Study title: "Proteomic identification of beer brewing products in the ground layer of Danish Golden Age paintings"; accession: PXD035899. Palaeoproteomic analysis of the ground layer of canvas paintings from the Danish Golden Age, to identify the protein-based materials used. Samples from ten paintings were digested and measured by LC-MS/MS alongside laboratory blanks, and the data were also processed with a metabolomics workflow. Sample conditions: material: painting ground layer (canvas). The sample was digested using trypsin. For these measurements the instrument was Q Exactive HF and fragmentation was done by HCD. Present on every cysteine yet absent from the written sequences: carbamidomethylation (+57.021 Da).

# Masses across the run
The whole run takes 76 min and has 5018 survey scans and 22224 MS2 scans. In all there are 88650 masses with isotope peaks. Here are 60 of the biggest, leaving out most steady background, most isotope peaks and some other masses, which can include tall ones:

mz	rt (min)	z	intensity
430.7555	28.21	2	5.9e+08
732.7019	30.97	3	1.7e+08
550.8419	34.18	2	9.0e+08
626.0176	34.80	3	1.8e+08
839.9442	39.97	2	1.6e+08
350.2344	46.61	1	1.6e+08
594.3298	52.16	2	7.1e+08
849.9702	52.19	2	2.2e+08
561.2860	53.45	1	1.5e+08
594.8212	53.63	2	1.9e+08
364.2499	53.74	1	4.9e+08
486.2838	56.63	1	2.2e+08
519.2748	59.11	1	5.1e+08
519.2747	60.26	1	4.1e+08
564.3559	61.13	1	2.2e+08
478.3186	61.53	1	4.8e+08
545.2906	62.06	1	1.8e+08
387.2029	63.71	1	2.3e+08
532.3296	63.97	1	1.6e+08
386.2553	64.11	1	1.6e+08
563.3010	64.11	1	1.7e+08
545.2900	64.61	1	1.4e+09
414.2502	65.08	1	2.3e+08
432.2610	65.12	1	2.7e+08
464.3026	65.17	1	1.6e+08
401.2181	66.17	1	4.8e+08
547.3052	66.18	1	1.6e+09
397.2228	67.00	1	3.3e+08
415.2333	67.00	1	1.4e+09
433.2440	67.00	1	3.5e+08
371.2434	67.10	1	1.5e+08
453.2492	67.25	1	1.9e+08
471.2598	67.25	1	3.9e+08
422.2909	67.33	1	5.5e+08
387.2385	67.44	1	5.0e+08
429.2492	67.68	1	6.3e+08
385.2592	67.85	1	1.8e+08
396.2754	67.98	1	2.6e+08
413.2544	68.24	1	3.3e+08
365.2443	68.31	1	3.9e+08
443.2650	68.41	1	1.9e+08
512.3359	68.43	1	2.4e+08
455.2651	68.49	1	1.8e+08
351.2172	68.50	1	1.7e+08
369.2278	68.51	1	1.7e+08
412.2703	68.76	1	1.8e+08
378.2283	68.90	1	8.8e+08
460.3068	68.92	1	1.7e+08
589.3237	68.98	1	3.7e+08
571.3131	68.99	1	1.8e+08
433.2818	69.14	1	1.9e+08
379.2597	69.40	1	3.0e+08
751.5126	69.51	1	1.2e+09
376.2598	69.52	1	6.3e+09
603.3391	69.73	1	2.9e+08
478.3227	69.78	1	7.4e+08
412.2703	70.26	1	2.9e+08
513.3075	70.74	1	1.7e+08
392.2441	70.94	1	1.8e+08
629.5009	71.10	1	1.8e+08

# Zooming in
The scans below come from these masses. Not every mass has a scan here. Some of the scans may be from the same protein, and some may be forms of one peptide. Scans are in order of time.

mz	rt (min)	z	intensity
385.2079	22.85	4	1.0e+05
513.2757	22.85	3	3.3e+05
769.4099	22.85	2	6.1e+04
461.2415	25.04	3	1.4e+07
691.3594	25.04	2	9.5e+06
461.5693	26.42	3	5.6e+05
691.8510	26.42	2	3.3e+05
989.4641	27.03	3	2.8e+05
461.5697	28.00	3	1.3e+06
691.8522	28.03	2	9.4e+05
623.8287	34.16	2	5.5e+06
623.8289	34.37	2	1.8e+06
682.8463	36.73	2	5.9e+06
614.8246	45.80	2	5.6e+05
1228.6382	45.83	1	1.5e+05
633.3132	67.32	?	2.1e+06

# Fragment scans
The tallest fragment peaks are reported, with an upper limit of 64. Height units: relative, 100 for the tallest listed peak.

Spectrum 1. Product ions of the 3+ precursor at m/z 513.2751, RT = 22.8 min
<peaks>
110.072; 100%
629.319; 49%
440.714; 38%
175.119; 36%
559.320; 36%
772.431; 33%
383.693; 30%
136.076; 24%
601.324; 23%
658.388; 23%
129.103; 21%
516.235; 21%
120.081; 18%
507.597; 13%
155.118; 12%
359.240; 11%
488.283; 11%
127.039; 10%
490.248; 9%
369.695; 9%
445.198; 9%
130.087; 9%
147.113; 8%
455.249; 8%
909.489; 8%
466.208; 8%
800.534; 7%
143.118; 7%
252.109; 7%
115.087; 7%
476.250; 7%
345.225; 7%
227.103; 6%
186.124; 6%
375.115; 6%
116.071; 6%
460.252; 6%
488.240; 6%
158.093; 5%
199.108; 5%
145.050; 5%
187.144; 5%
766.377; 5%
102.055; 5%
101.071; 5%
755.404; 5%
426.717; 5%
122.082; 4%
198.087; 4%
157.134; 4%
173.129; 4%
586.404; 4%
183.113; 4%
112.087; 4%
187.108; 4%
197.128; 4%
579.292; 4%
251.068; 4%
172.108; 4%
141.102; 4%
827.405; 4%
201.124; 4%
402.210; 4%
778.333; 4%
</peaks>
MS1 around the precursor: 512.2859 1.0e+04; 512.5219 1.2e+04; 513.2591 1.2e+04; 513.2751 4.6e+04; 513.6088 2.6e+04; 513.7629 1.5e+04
Top candidate: RCQAIHNVAEAIR
Confidence: very high
Peak labels:
<peaks>
110.072; 100% = Imm-H
629.319; 49% = b5
440.714; 38% = b7^2
175.119; 36% = y1
559.320; 36% = y5
772.431; 33% = y7
383.693; 30% = b6^2
136.076; 24% = none
601.324; 23% = a5
658.388; 23% = y6
129.103; 21% = none
516.235; 21% = b4
120.081; 18% = none
507.597; 13% = precursor-17^3
155.118; 12% = none
359.240; 11% = y3
488.283; 11% = y4
127.039; 10% = none
490.248; 9% = b8^2
369.695; 9% = none
445.198; 9% = b3
130.087; 9% = none
147.113; 8% = none
455.249; 8% = y8^2
909.489; 8% = y8
466.208; 8% = none
800.534; 7% = none
143.118; 7% = none
252.109; 7% = int. HN
115.087; 7% = none
476.250; 7% = none
345.225; 7% = none
227.103; 6% = none
186.124; 6% = none
375.115; 6% = none
116.071; 6% = none
460.252; 6% = none
488.240; 6% = a4
158.093; 5% = y1-17
199.108; 5% = none
145.050; 5% = none
187.144; 5% = none
766.377; 5% = b6
102.055; 5% = Imm-E
101.071; 5% = Imm-Q
755.404; 5% = y7-17
426.717; 5% = none
122.082; 4% = none
198.087; 4% = none
157.134; 4% = none
173.129; 4% = none
586.404; 4% = none
183.113; 4% = none
112.087; 4% = Imm-R-17
187.108; 4% = none
197.128; 4% = none
579.292; 4% = none
251.068; 4% = none
172.108; 4% = none
141.102; 4% = none
827.405; 4% = none
201.124; 4% = none
402.210; 4% = none
778.333; 4% = none
</peaks>

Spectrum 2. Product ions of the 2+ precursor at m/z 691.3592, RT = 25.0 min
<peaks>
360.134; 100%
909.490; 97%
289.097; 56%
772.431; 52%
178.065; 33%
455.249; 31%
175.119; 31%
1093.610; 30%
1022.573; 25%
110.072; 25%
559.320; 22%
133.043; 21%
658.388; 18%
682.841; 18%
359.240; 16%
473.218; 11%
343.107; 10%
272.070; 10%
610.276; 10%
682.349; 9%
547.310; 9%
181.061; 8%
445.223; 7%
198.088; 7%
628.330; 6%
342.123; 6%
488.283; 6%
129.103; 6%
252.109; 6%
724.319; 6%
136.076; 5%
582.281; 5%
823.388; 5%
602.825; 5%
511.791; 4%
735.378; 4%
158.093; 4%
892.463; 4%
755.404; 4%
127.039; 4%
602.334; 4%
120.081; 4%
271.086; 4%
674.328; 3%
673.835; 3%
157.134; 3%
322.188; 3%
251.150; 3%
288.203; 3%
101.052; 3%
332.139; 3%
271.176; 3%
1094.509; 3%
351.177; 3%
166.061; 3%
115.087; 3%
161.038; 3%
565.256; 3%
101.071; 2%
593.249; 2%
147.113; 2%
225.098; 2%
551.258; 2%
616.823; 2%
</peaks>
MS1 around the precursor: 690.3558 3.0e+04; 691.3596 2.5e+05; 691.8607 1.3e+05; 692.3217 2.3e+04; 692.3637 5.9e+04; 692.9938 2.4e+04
Compared with scan 1, this peptide measures about 156.10 Da lighter. Shared peaks include scan 1's y1, y3, y4, y5, y6, y7, y8 and y8^2. Shifted by that mass: scan 1's b3 to 289.097 (b2 here), b4 to 360.134 (b3 here), b5 to 473.218 (b4 here), b6 to 610.276 (b5 here).
Top candidate: CQAIHNVAEAIR
Confidence: very high
Peak labels:
<peaks>
360.134; 100% = b3
909.490; 97% = y8
289.097; 56% = b2
772.431; 52% = y7
178.065; 33% = none
455.249; 31% = y8^2
175.119; 31% = y1
1093.610; 30% = y10
1022.573; 25% = y9
110.072; 25% = Imm-H
559.320; 22% = y5
133.043; 21% = a1
658.388; 18% = y6
682.841; 18% = precursor-17^2
359.240; 16% = y3
473.218; 11% = b4
343.107; 10% = b3-17
272.070; 10% = b2-17
610.276; 10% = b5
682.349; 9% = precursor-18^2
547.310; 9% = y10^2
181.061; 8% = none
445.223; 7% = a4
198.088; 7% = none
628.330; 6% = none
342.123; 6% = b3-18
488.283; 6% = y4
129.103; 6% = none
252.109; 6% = int. HN
724.319; 6% = b6
136.076; 5% = none
582.281; 5% = a5
823.388; 5% = b7
602.825; 5% = y11-17^2
511.791; 4% = y9^2
735.378; 4% = none
158.093; 4% = y1-17
892.463; 4% = y8-17
755.404; 4% = y7-17
127.039; 4% = none
602.334; 4% = y11-18^2
120.081; 4% = none
271.086; 4% = b2-18
674.328; 3% = none
673.835; 3% = none
157.134; 3% = none
322.188; 3% = int. AIH
251.150; 3% = int. IH
288.203; 3% = y2
101.052; 3% = none
332.139; 3% = a3
271.176; 3% = y2-17
1094.509; 3% = b10
351.177; 3% = int. HNV
166.061; 3% = none
115.087; 3% = none
161.038; 3% = none
565.256; 3% = none
101.071; 2% = Imm-Q
593.249; 2% = b5-17
147.113; 2% = none
225.098; 2% = none
551.258; 2% = none
616.823; 2% = none
</peaks>

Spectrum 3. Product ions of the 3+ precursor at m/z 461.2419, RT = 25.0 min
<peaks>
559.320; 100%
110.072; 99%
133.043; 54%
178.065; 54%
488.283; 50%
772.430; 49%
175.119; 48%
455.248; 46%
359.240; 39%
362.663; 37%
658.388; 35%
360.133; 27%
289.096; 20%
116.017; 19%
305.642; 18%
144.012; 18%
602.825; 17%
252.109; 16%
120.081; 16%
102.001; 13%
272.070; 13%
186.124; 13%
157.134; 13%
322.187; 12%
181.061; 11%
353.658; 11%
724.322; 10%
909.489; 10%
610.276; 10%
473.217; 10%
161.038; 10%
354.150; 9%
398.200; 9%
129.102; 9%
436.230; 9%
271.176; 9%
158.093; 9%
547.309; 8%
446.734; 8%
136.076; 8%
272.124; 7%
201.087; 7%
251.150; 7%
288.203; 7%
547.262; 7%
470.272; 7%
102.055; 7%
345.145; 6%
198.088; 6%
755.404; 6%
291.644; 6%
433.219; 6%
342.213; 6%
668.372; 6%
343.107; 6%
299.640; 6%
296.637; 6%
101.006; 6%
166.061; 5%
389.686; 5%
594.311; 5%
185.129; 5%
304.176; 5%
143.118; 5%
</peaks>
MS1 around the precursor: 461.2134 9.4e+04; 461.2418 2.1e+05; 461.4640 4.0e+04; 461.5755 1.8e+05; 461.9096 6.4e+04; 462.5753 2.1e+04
Same neutral mass as scan 2, in a different charge state and at about the same time. The peaks in common include scan 2's y3, y4, y5, y6, y7, y8, y8^2 and y10^2.
Top candidate: CQAIHNVAEAIR
Confidence: very high
Peak labels:
<peaks>
559.320; 100% = y5
110.072; 99% = Imm-H
133.043; 54% = a1
178.065; 54% = none
488.283; 50% = y4
772.430; 49% = y7
175.119; 48% = y1
455.248; 46% = y8^2
359.240; 39% = y3
362.663; 37% = b6^2
658.388; 35% = y6
360.133; 27% = b3
289.096; 20% = b2
116.017; 19% = none
305.642; 18% = b5^2
144.012; 18% = none
602.825; 17% = y11-17^2
252.109; 16% = int. HN
120.081; 16% = none
102.001; 13% = none
272.070; 13% = b2-17
186.124; 13% = none
157.134; 13% = int. AI-28
322.187; 12% = int. AIH
181.061; 11% = none
353.658; 11% = b6-18^2
724.322; 10% = b6
909.489; 10% = y8
610.276; 10% = b5
473.217; 10% = b4
161.038; 10% = none
354.150; 9% = b6-17^2
398.200; 9% = none
129.102; 9% = none
436.230; 9% = int. AIHN
271.176; 9% = y2-17
158.093; 9% = y1-17
547.309; 8% = y10^2
446.734; 8% = y8-17^2
136.076; 8% = none
272.124; 7% = int. AEA
201.087; 7% = int. AE
251.150; 7% = int. IH
288.203; 7% = y2
547.262; 7% = none
470.272; 7% = y4-18
102.055; 7% = Imm-E
345.145; 6% = none
198.088; 6% = none
755.404; 6% = y7-17
291.644; 6% = none
433.219; 6% = none
342.213; 6% = y3-17
668.372; 6% = none
343.107; 6% = b3-17
299.640; 6% = none
296.637; 6% = b5-18^2
101.006; 6% = none
166.061; 5% = none
389.686; 5% = none
594.311; 5% = none
185.129; 5% = int. AI
304.176; 5% = none
143.118; 5% = none
</peaks>

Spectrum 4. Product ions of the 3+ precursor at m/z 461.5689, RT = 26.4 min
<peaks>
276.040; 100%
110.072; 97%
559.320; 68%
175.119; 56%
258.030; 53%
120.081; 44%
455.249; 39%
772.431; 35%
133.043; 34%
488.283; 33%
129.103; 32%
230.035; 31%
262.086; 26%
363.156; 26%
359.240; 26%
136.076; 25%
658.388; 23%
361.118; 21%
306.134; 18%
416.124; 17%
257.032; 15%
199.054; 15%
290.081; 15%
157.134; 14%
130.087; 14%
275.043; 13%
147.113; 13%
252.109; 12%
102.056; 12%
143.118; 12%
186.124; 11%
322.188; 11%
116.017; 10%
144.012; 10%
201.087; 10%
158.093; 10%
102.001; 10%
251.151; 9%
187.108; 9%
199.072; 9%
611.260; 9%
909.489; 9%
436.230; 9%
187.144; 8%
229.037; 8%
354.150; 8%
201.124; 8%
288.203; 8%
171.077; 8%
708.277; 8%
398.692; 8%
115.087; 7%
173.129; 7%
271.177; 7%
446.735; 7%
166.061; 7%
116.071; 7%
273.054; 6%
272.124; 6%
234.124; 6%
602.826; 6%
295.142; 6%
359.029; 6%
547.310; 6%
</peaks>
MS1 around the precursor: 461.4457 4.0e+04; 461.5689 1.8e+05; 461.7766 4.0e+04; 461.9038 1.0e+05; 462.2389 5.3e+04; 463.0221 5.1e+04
Against scan 3, this peptide measures about 0.98 Da heavier. Recurring here: that scan's y3, y4, y5, y6, y7, y8, y8^2 and y10^2. Moved by the same mass, divided by the ion's charge: that scan's b2 to 290.081, b3 to 361.118, b5 to 611.260, b5^2 to 306.134, b6^2 to 363.156.
Top candidate: CQ[+0.9840]AIHNVAEAIR
Confidence: very high
Peak labels:
<peaks>
276.040; 100% = none
110.072; 97% = Imm-H
559.320; 68% = y5
175.119; 56% = y1
258.030; 53% = none
120.081; 44% = none
455.249; 39% = y8^2
772.431; 35% = y7
133.043; 34% = a1
488.283; 33% = y4
129.103; 32% = none
230.035; 31% = none
262.086; 26% = a2
363.156; 26% = b6^2
359.240; 26% = y3
136.076; 25% = none
658.388; 23% = y6
361.118; 21% = b3
306.134; 18% = b5^2
416.124; 17% = none
257.032; 15% = none
199.054; 15% = none
290.081; 15% = b2
157.134; 14% = none
130.087; 14% = none
275.043; 13% = none
147.113; 13% = none
252.109; 12% = int. HN
102.056; 12% = Imm-E
143.118; 12% = none
186.124; 11% = none
322.188; 11% = int. AIH
116.017; 10% = none
144.012; 10% = none
201.087; 10% = int. Q[+0.9840]A
158.093; 10% = y1-17
102.001; 10% = none
251.151; 9% = int. IH
187.108; 9% = none
199.072; 9% = none
611.260; 9% = b5
909.489; 9% = y8
436.230; 9% = int. AIHN
187.144; 8% = none
229.037; 8% = none
354.150; 8% = b6-18^2
201.124; 8% = none
288.203; 8% = y2
171.077; 8% = none
708.277; 8% = b6-17
398.692; 8% = none
115.087; 7% = none
173.129; 7% = none
271.177; 7% = y2-17
446.735; 7% = y8-17^2
166.061; 7% = none
116.071; 7% = none
273.054; 6% = b2-17
272.124; 6% = int. AEA
234.124; 6% = none
602.826; 6% = y11-18^2
295.142; 6% = none
359.029; 6% = none
547.310; 6% = y10^2
</peaks>

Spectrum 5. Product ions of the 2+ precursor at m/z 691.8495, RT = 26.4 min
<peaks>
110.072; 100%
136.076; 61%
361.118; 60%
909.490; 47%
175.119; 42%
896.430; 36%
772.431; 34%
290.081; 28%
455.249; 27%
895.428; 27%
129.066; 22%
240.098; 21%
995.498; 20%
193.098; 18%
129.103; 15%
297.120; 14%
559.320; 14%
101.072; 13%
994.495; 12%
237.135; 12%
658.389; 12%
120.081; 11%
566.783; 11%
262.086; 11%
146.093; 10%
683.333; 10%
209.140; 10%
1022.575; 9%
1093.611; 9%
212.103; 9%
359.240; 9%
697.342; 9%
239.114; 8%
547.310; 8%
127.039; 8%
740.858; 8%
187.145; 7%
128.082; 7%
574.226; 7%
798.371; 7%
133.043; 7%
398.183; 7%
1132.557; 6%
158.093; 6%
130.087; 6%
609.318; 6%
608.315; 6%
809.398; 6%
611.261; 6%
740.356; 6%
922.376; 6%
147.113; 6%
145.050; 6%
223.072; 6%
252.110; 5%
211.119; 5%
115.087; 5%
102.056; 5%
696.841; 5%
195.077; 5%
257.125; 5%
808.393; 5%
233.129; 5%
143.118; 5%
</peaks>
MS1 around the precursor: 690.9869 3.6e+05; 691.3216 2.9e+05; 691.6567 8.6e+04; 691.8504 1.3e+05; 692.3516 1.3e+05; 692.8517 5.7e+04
Same neutral mass as scan 4, in a different charge state and at about the same time. The peaks in common include that scan's y1, y3, y5, y6, y7, y8, y8^2 and y10^2.
Top candidate: CQ[+0.9840]AIHNVAEAIR
Confidence: very high
Peak labels:
<peaks>
110.072; 100% = Imm-H
136.076; 61% = none
361.118; 60% = b3
909.490; 47% = y8
175.119; 42% = y1
896.430; 36% = none
772.431; 34% = y7
290.081; 28% = b2
455.249; 27% = y8^2
895.428; 27% = none
129.066; 22% = none
240.098; 21% = none
995.498; 20% = none
193.098; 18% = none
129.103; 15% = none
297.120; 14% = none
559.320; 14% = y5
101.072; 13% = none
994.495; 12% = none
237.135; 12% = none
658.389; 12% = y6
120.081; 11% = none
566.783; 11% = none
262.086; 11% = a2
146.093; 10% = none
683.333; 10% = precursor-17^2
209.140; 10% = none
1022.575; 9% = y9
1093.611; 9% = y10
212.103; 9% = none
359.240; 9% = y3
697.342; 9% = none
239.114; 8% = none
547.310; 8% = y10^2
127.039; 8% = none
740.858; 8% = none
187.145; 7% = none
128.082; 7% = none
574.226; 7% = none
798.371; 7% = none
133.043; 7% = a1
398.183; 7% = none
1132.557; 6% = none
158.093; 6% = y1-17
130.087; 6% = none
609.318; 6% = none
608.315; 6% = none
809.398; 6% = none
611.261; 6% = b5
740.356; 6% = none
922.376; 6% = none
147.113; 6% = none
145.050; 6% = none
223.072; 6% = none
252.110; 5% = int. HN
211.119; 5% = none
115.087; 5% = none
102.056; 5% = Imm-E
696.841; 5% = none
195.077; 5% = none
257.125; 5% = none
808.393; 5% = none
233.129; 5% = none
143.118; 5% = none
</peaks>

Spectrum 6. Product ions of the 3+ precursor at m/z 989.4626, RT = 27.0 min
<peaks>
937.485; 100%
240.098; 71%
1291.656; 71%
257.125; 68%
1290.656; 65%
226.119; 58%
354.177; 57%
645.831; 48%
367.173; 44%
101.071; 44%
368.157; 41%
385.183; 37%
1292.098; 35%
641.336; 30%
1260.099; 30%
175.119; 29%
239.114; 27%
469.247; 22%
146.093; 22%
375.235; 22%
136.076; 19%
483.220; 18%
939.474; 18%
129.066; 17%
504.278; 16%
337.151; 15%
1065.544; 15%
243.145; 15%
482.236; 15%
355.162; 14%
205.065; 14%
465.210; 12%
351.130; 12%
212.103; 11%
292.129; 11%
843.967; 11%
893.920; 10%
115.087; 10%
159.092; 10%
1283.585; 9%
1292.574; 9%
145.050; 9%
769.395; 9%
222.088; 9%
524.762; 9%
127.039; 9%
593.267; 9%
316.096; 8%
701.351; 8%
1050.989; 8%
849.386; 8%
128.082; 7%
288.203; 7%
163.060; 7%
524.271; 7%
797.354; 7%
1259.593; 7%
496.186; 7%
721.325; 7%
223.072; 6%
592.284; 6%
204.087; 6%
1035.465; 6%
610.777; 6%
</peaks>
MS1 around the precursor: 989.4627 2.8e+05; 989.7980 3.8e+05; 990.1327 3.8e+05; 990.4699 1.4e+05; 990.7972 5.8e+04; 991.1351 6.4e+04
Top candidate: QQQPQQQWQGM[+15.9949]YQ[+0.9840]PQQPAQHESIR
Confidence: moderate
Lower-ranked matches: QQQPQQQWQ[+0.9840]GM[+15.9949]YQPQQPAQHESIR - very low
Too few site-determining ions to place the modification firmly.
Peak labels (best match):
<peaks>
937.485; 100% = y8
240.098; 71% = b2-17
1291.656; 71% = y11+i
257.125; 68% = b2
1290.656; 65% = y11
226.119; 58% = int. QP
354.177; 57% = int. QQP
645.831; 48% = y11^2
367.173; 44% = b3-18
101.071; 44% = a1
368.157; 41% = b3-17
385.183; 37% = b3
1292.098; 35% = none
641.336; 30% = y5
1260.099; 30% = none
175.119; 29% = y1
239.114; 27% = b2-18
469.247; 22% = y8^2
146.093; 22% = none
375.235; 22% = y3
136.076; 19% = Imm-Y
483.220; 18% = int. Q[+0.9840]PQQ
939.474; 18% = none
129.066; 17% = none
504.278; 16% = y4
337.151; 15% = none
1065.544; 15% = y9
243.145; 15% = none
482.236; 15% = b4
355.162; 14% = int. Q[+0.9840]PQ
205.065; 14% = int. GM[+15.9949]
465.210; 12% = b4-17
351.130; 12% = none
212.103; 11% = none
292.129; 11% = none
843.967; 11% = none
893.920; 10% = y15^2
115.087; 10% = none
159.092; 10% = Imm-W
1283.585; 9% = none
1292.574; 9% = none
145.050; 9% = none
769.395; 9% = y6
222.088; 9% = none
524.762; 9% = y9-17^2
127.039; 9% = none
593.267; 9% = b5-17
316.096; 8% = none
701.351; 8% = y12-18^2
1050.989; 8% = y17^2
849.386; 8% = b7-17
128.082; 7% = none
288.203; 7% = y2
163.060; 7% = none
524.271; 7% = y9-18^2
797.354; 7% = none
1259.593; 7% = none
496.186; 7% = int. QGM[+15.9949]Y
721.325; 7% = b6-17
223.072; 6% = none
592.284; 6% = b5-18
204.087; 6% = none
1035.465; 6% = b8-17
610.777; 6% = none
</peaks>

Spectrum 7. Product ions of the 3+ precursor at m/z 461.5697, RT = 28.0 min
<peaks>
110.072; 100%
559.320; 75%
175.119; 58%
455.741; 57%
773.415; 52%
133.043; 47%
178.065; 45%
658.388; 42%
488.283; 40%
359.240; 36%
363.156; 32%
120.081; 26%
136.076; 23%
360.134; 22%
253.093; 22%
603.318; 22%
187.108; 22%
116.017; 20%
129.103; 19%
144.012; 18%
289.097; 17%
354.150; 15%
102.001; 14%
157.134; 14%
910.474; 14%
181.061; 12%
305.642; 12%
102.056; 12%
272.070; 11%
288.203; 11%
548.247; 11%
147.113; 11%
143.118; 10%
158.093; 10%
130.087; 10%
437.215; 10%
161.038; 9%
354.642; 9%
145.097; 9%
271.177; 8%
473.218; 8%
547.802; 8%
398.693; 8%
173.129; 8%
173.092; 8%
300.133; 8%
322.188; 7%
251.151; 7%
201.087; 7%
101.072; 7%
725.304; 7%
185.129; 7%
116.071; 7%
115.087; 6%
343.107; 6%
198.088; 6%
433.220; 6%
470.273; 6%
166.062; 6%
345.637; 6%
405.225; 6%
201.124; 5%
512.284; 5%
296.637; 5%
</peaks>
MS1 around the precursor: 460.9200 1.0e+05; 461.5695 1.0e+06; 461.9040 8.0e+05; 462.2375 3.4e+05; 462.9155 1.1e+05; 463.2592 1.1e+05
The same precursor as scan 4, but 2 min later. A modification may sit on another residue here, which would move the fragments between the two sites. Recurring here: that scan's b6^2, y1, y2, y3, y4, y5 and y6.
Top candidate: CQAIHN[+0.9840]VAEAIR
Confidence: very high
Peak labels:
<peaks>
110.072; 100% = Imm-H
559.320; 75% = y5
175.119; 58% = y1
455.741; 57% = y8^2
773.415; 52% = y7
133.043; 47% = a1
178.065; 45% = none
658.388; 42% = y6
488.283; 40% = y4
359.240; 36% = y3
363.156; 32% = b6^2
120.081; 26% = none
136.076; 23% = none
360.134; 22% = b3
253.093; 22% = int. HN[+0.9840]
603.318; 22% = y11-17^2
187.108; 22% = none
116.017; 20% = none
129.103; 19% = none
144.012; 18% = none
289.097; 17% = b2
354.150; 15% = b6-18^2
102.001; 14% = none
157.134; 14% = int. AI-28
910.474; 14% = y8
181.061; 12% = none
305.642; 12% = b5^2
102.056; 12% = Imm-E
272.070; 11% = b2-17
288.203; 11% = y2
548.247; 11% = b10^2
147.113; 11% = none
143.118; 10% = none
158.093; 10% = y1-17
130.087; 10% = none
437.215; 10% = int. AIHN[+0.9840]
161.038; 9% = none
354.642; 9% = b6-17^2
145.097; 9% = none
271.177; 8% = y2-17
473.218; 8% = b4
547.802; 8% = y10^2
398.693; 8% = none
173.129; 8% = none
173.092; 8% = int. AE-28
300.133; 8% = none
322.188; 7% = int. AIH
251.151; 7% = int. IH
201.087; 7% = int. AE
101.072; 7% = Imm-Q
725.304; 7% = b6
185.129; 7% = int. AI
116.071; 7% = none
115.087; 6% = none
343.107; 6% = b3-17
198.088; 6% = none
433.220; 6% = none
470.273; 6% = y4-18
166.062; 6% = none
345.637; 6% = none
405.225; 6% = none
201.124; 5% = none
512.284; 5% = y9^2
296.637; 5% = b5-18^2
</peaks>

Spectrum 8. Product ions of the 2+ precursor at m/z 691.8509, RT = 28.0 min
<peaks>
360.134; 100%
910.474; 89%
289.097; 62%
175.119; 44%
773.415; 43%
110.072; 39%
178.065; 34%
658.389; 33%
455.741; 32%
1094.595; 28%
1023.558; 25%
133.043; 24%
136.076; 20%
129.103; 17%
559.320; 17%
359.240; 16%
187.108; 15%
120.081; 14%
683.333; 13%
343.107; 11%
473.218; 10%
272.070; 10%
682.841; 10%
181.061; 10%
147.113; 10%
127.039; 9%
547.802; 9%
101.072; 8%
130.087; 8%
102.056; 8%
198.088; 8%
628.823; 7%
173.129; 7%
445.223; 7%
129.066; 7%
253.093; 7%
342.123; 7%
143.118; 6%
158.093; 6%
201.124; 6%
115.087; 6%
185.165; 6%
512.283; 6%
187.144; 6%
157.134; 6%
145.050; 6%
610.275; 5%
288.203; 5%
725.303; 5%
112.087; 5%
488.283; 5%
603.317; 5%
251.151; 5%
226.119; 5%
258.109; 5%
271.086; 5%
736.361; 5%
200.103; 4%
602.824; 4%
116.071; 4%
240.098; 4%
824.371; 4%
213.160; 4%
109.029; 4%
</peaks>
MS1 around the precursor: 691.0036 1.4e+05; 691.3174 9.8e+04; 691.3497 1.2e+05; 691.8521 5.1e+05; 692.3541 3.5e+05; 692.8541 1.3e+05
Same neutral mass as scan 7, at another charge and at about the same time. Shared peaks include that scan's y4, y5, y6, y7, y8, y8^2, y9^2 and y10^2.
Top candidate: CQAIHN[+0.9840]VAEAIR
Confidence: very high
Peak labels:
<peaks>
360.134; 100% = b3
910.474; 89% = y8
289.097; 62% = b2
175.119; 44% = y1
773.415; 43% = y7
110.072; 39% = Imm-H
178.065; 34% = none
658.389; 33% = y6
455.741; 32% = y8^2
1094.595; 28% = y10
1023.558; 25% = y9
133.043; 24% = a1
136.076; 20% = none
129.103; 17% = none
559.320; 17% = y5
359.240; 16% = y3
187.108; 15% = none
120.081; 14% = none
683.333; 13% = precursor-17^2
343.107; 11% = b3-17
473.218; 10% = b4
272.070; 10% = b2-17
682.841; 10% = precursor-18^2
181.061; 10% = none
147.113; 10% = none
127.039; 9% = none
547.802; 9% = y10^2
101.072; 8% = Imm-Q
130.087; 8% = none
102.056; 8% = Imm-E
198.088; 8% = none
628.823; 7% = none
173.129; 7% = none
445.223; 7% = a4
129.066; 7% = none
253.093; 7% = int. HN[+0.9840]
342.123; 7% = b3-18
143.118; 6% = none
158.093; 6% = y1-17
201.124; 6% = none
115.087; 6% = none
185.165; 6% = none
512.283; 6% = y9^2
187.144; 6% = none
157.134; 6% = none
145.050; 6% = none
610.275; 5% = b5
288.203; 5% = y2
725.303; 5% = b6
112.087; 5% = Imm-R-17
488.283; 5% = y4
603.317; 5% = y11-17^2
251.151; 5% = int. IH
226.119; 5% = none
258.109; 5% = none
271.086; 5% = b2-18
736.361; 5% = none
200.103; 4% = int. QA
602.824; 4% = y11-18^2
116.071; 4% = none
240.098; 4% = none
824.371; 4% = b7
213.160; 4% = none
109.029; 4% = none
</peaks>

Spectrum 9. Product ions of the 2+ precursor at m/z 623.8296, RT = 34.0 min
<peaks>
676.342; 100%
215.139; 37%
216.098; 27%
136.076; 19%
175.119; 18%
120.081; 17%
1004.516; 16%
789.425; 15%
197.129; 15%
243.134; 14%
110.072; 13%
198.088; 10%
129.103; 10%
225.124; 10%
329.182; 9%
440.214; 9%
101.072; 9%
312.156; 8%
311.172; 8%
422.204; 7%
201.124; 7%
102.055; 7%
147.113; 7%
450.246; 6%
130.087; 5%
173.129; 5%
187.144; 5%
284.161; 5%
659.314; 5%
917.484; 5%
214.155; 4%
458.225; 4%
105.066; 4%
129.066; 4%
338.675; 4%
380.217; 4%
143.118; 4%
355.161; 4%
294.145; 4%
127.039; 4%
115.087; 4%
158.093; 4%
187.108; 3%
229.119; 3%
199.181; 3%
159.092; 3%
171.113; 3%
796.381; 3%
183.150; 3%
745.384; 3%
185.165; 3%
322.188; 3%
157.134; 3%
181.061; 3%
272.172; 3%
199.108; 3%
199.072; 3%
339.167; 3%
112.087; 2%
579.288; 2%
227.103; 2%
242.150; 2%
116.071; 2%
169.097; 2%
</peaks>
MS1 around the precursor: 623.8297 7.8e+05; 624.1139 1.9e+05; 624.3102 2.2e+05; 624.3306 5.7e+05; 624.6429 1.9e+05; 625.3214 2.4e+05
Top candidate: Q[+0.9840]LSQIPEQFR
Confidence: high
Peak labels:
<peaks>
676.342; 100% = y5
215.139; 37% = a2
216.098; 27% = int. SQ
136.076; 19% = none
175.119; 18% = y1
120.081; 17% = Imm-F
1004.516; 16% = y8
789.425; 15% = y6
197.129; 15% = none
243.134; 14% = b2
110.072; 13% = none
198.088; 10% = int. SQ-18
129.103; 10% = none
225.124; 10% = b2-18
329.182; 9% = int. LSQ
440.214; 9% = b4-18
101.072; 9% = Imm-Q
312.156; 8% = b3-18
311.172; 8% = int. LSQ-18
422.204; 7% = none
201.124; 7% = int. LS
102.055; 7% = a1
147.113; 7% = none
450.246; 6% = y3
130.087; 5% = none
173.129; 5% = int. LS-28
187.144; 5% = none
284.161; 5% = none
659.314; 5% = y5-17
917.484; 5% = y7
214.155; 4% = int. QI-28
458.225; 4% = b4
105.066; 4% = none
129.066; 4% = none
338.675; 4% = y5^2
380.217; 4% = none
143.118; 4% = none
355.161; 4% = int. PEQ
294.145; 4% = none
127.039; 4% = none
115.087; 4% = none
158.093; 4% = y1-17
187.108; 3% = none
229.119; 3% = none
199.181; 3% = none
159.092; 3% = none
171.113; 3% = none
796.381; 3% = none
183.150; 3% = none
745.384; 3% = none
185.165; 3% = none
322.188; 3% = y2
157.134; 3% = none
181.061; 3% = none
272.172; 3% = none
199.108; 3% = int. PE-28
199.072; 3% = none
339.167; 3% = none
112.087; 2% = Imm-R-17
579.288; 2% = y4
227.103; 2% = int. PE
242.150; 2% = int. QI
116.071; 2% = none
169.097; 2% = none
</peaks>

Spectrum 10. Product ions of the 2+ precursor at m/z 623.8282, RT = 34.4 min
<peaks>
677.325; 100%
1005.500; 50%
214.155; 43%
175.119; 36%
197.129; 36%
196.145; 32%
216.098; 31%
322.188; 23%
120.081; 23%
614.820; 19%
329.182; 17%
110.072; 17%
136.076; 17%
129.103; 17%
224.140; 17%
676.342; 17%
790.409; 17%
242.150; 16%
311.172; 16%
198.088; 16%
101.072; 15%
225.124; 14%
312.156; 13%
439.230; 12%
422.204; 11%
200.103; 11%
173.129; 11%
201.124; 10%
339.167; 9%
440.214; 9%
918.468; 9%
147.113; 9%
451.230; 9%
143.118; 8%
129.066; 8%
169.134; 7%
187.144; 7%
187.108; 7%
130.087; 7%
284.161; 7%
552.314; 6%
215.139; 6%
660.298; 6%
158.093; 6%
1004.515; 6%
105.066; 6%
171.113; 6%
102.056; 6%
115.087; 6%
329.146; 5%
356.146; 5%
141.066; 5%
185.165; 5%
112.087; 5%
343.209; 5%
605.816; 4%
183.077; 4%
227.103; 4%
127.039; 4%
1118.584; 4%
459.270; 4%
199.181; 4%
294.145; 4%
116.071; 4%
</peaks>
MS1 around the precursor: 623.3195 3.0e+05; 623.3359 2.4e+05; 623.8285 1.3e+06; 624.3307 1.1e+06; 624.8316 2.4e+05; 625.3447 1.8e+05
Top candidate: QLSQIPEQ[+0.9840]FR
Confidence: very high
Peak labels:
<peaks>
677.325; 100% = y5
1005.500; 50% = y8
214.155; 43% = a2
175.119; 36% = y1
197.129; 36% = none
196.145; 32% = none
216.098; 31% = int. SQ
322.188; 23% = y2
120.081; 23% = Imm-F
614.820; 19% = precursor-18^2
329.182; 17% = b3
110.072; 17% = none
136.076; 17% = none
129.103; 17% = none
224.140; 17% = b2-18
676.342; 17% = none
790.409; 17% = y6
242.150; 16% = b2
311.172; 16% = b3-18
198.088; 16% = int. SQ-18
101.072; 15% = a1
225.124; 14% = b2-17
312.156; 13% = b3-17
439.230; 12% = b4-18
422.204; 11% = none
200.103; 11% = none
173.129; 11% = int. LS-28
201.124; 10% = int. LS
339.167; 9% = y5^2
440.214; 9% = b4-17
918.468; 9% = y7
147.113; 9% = none
451.230; 9% = y3
143.118; 8% = none
129.066; 8% = none
169.134; 7% = none
187.144; 7% = none
187.108; 7% = none
130.087; 7% = none
284.161; 7% = none
552.314; 6% = b5-18
215.139; 6% = none
660.298; 6% = y5-17
158.093; 6% = y1-17
1004.515; 6% = none
105.066; 6% = none
171.113; 6% = none
102.056; 6% = Imm-E
115.087; 6% = none
329.146; 5% = none
356.146; 5% = int. PEQ[+0.9840]
141.066; 5% = none
185.165; 5% = none
112.087; 5% = Imm-R-17
343.209; 5% = none
605.816; 4% = none
183.077; 4% = none
227.103; 4% = int. PE
127.039; 4% = none
1118.584; 4% = y9
459.270; 4% = none
199.181; 4% = none
294.145; 4% = none
116.071; 4% = none
</peaks>

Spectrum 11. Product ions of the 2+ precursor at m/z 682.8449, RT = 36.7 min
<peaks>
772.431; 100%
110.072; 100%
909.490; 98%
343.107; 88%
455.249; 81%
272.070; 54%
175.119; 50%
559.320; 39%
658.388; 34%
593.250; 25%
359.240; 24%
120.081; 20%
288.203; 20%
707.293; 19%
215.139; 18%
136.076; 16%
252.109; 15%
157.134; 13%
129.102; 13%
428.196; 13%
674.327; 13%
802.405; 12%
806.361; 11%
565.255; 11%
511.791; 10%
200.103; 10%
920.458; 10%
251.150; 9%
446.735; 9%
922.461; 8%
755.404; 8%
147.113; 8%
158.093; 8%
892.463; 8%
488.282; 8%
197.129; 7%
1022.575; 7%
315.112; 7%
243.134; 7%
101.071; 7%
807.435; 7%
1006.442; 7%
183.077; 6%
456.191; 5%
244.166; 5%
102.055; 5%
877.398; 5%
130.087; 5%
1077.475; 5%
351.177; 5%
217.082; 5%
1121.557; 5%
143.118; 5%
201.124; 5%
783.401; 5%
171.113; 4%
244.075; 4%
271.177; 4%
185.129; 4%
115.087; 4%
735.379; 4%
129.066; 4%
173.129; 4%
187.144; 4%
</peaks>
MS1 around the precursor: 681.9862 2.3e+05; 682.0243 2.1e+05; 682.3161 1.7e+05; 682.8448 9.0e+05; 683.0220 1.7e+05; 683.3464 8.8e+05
Relative to scan 2, this peptide measures about 17.03 Da lighter. Recurring here: scan 2's y4, y5, y6, y7, y8, y8^2, y9 and y9^2. Moved by the same mass: that scan's b2 to 272.070, b3 to 343.107, b4 to 456.191, b5 to 593.250, b6 to 707.293.
Top candidate: CQ[-17.0265]AIHNVAEAIR
Confidence: moderate
Peak labels:
<peaks>
772.431; 100% = y7
110.072; 100% = Imm-H
909.490; 98% = y8
343.107; 88% = b3
455.249; 81% = y8^2
272.070; 54% = b2
175.119; 50% = y1
559.320; 39% = y5
658.388; 34% = y6
593.250; 25% = b5
359.240; 24% = y3
120.081; 20% = none
288.203; 20% = y2
707.293; 19% = b6
215.139; 18% = none
136.076; 16% = none
252.109; 15% = int. HN
157.134; 13% = int. AI-28
129.102; 13% = none
428.196; 13% = a4
674.327; 13% = precursor-17^2
802.405; 12% = none
806.361; 11% = b7
565.255; 11% = a5
511.791; 10% = y9^2
200.103; 10% = none
920.458; 10% = none
251.150; 9% = int. IH
446.735; 9% = y8-17^2
922.461; 8% = none
755.404; 8% = y7-17
147.113; 8% = none
158.093; 8% = y1-17
892.463; 8% = y8-17
488.282; 8% = y4
197.129; 7% = none
1022.575; 7% = y9
315.112; 7% = a3
243.134; 7% = none
101.071; 7% = none
807.435; 7% = none
1006.442; 7% = b9
183.077; 6% = int. Q[-17.0265]A
456.191; 5% = b4
244.166; 5% = none
102.055; 5% = Imm-E
877.398; 5% = b8
130.087; 5% = none
1077.475; 5% = b10
351.177; 5% = int. HNV
217.082; 5% = none
1121.557; 5% = none
143.118; 5% = int. VA-28
201.124; 5% = none
783.401; 5% = none
171.113; 4% = int. VA
244.075; 4% = a2
271.177; 4% = y2-17
185.129; 4% = int. AI
115.087; 4% = none
735.379; 4% = none
129.066; 4% = none
173.129; 4% = none
187.144; 4% = none
</peaks>

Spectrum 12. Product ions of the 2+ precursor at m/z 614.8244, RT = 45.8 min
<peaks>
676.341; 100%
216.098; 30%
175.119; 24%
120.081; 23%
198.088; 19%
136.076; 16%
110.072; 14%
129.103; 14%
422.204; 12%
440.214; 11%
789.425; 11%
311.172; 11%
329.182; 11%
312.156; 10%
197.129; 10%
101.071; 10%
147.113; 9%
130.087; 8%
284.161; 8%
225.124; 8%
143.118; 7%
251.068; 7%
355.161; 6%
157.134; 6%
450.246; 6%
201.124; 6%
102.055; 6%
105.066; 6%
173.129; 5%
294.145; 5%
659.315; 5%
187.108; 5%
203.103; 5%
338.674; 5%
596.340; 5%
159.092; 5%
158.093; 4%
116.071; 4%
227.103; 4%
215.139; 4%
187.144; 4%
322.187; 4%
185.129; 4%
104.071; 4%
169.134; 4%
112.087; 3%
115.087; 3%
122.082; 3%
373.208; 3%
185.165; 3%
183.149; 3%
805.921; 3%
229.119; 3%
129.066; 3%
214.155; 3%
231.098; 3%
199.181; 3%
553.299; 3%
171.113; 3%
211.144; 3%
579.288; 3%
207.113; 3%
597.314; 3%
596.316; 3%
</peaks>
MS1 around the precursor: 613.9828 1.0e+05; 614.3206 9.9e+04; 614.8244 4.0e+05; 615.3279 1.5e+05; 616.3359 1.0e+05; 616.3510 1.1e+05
Against scan 9, the neutral mass is about 18.01 Da lighter. The peaks in common include scan 9's y1, y2, y3, y4, y5, y5^2 and y6. Moved by the same mass: scan 9's b2 to 225.124, b4 to 440.214.
Top candidate: [-17.0265]-QLSQIPEQFR
Confidence: very high
Peak labels:
<peaks>
676.341; 100% = y5
216.098; 30% = int. SQ
175.119; 24% = y1
120.081; 23% = Imm-F
198.088; 19% = int. SQ-18
136.076; 16% = none
110.072; 14% = none
129.103; 14% = none
422.204; 12% = b4-18
440.214; 11% = b4
789.425; 11% = y6
311.172; 11% = int. LSQ-18
329.182; 11% = int. LSQ
312.156; 10% = b3
197.129; 10% = a2
101.071; 10% = Imm-Q
147.113; 9% = none
130.087; 8% = none
284.161; 8% = a3
225.124; 8% = b2
143.118; 7% = none
251.068; 7% = none
355.161; 6% = int. PEQ
157.134; 6% = none
450.246; 6% = y3
201.124; 6% = int. LS
102.055; 6% = Imm-E
105.066; 6% = none
173.129; 5% = int. LS-28
294.145; 5% = b3-18
659.315; 5% = y5-17
187.108; 5% = none
203.103; 5% = none
338.674; 5% = y5^2
596.340; 5% = none
159.092; 5% = none
158.093; 4% = y1-17
116.071; 4% = none
227.103; 4% = int. PE
215.139; 4% = none
187.144; 4% = none
322.187; 4% = y2
185.129; 4% = none
104.071; 4% = none
169.134; 4% = none
112.087; 3% = Imm-R-17
115.087; 3% = none
122.082; 3% = none
373.208; 3% = none
185.165; 3% = none
183.149; 3% = int. IP-28
805.921; 3% = none
229.119; 3% = none
129.066; 3% = none
214.155; 3% = none
231.098; 3% = none
199.181; 3% = none
553.299; 3% = b5
171.113; 3% = none
211.144; 3% = int. IP
579.288; 3% = y4
207.113; 3% = b2-18
597.314; 3% = none
596.316; 3% = none
</peaks>

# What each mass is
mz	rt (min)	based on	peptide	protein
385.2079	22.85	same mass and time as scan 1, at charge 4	RCQAIHNVAEAIR	Avenin-like b2 (P0CZ05) (or a close relative)
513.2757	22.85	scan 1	RCQAIHNVAEAIR	Avenin-like b2 (P0CZ05) (or a close relative)
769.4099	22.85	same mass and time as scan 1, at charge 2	RCQAIHNVAEAIR	Avenin-like b2 (P0CZ05) (or a close relative)
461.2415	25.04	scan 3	CQAIHNVAEAIR	Avenin-like b2 (P0CZ05) (or a close relative)
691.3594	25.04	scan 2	CQAIHNVAEAIR	Avenin-like b2 (P0CZ05) (or a close relative)
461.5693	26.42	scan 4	CQ[+0.9840]AIHNVAEAIR	Avenin-like b2 (P0CZ05) (or a close relative)
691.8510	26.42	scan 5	CQ[+0.9840]AIHNVAEAIR	Avenin-like b2 (P0CZ05) (or a close relative)
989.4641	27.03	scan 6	QQQPQQQWQGM[+15.9949]YQ[+0.9840]PQQPAQHESIR (site uncertain)	Avenin-like b2 (P0CZ05) (or a close relative)
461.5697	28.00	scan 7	CQAIHN[+0.9840]VAEAIR	Avenin-like b2 (P0CZ05) (or a close relative)
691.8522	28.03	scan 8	CQAIHN[+0.9840]VAEAIR	Avenin-like b2 (P0CZ05) (or a close relative)
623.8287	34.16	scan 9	Q[+0.9840]LSQIPEQFR	Avenin-like b2 (P0CZ05) (or a close relative)
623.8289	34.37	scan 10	QLSQIPEQ[+0.9840]FR	Avenin-like b2 (P0CZ05) (or a close relative)
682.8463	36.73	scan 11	CQ[-17.0265]AIHNVAEAIR (uncertain)	Avenin-like b2 (P0CZ05) (or a close relative), if the peptide is right
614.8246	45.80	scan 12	[-17.0265]-QLSQIPEQFR	Avenin-like b2 (P0CZ05) (or a close relative)
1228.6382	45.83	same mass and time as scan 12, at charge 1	[-17.0265]-QLSQIPEQFR	Avenin-like b2 (P0CZ05) (or a close relative)
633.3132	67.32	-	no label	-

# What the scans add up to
- Scans 1, 2, 3, 4, 5, 6, 7, 8, 9, 10 and 12: 4 peptides of Avenin-like b2 (P0CZ05, Triticum aestivum). These scans cover residues 203-248 of its 285 residues. Each could also come from a close relative. Scan 11 may belong here too.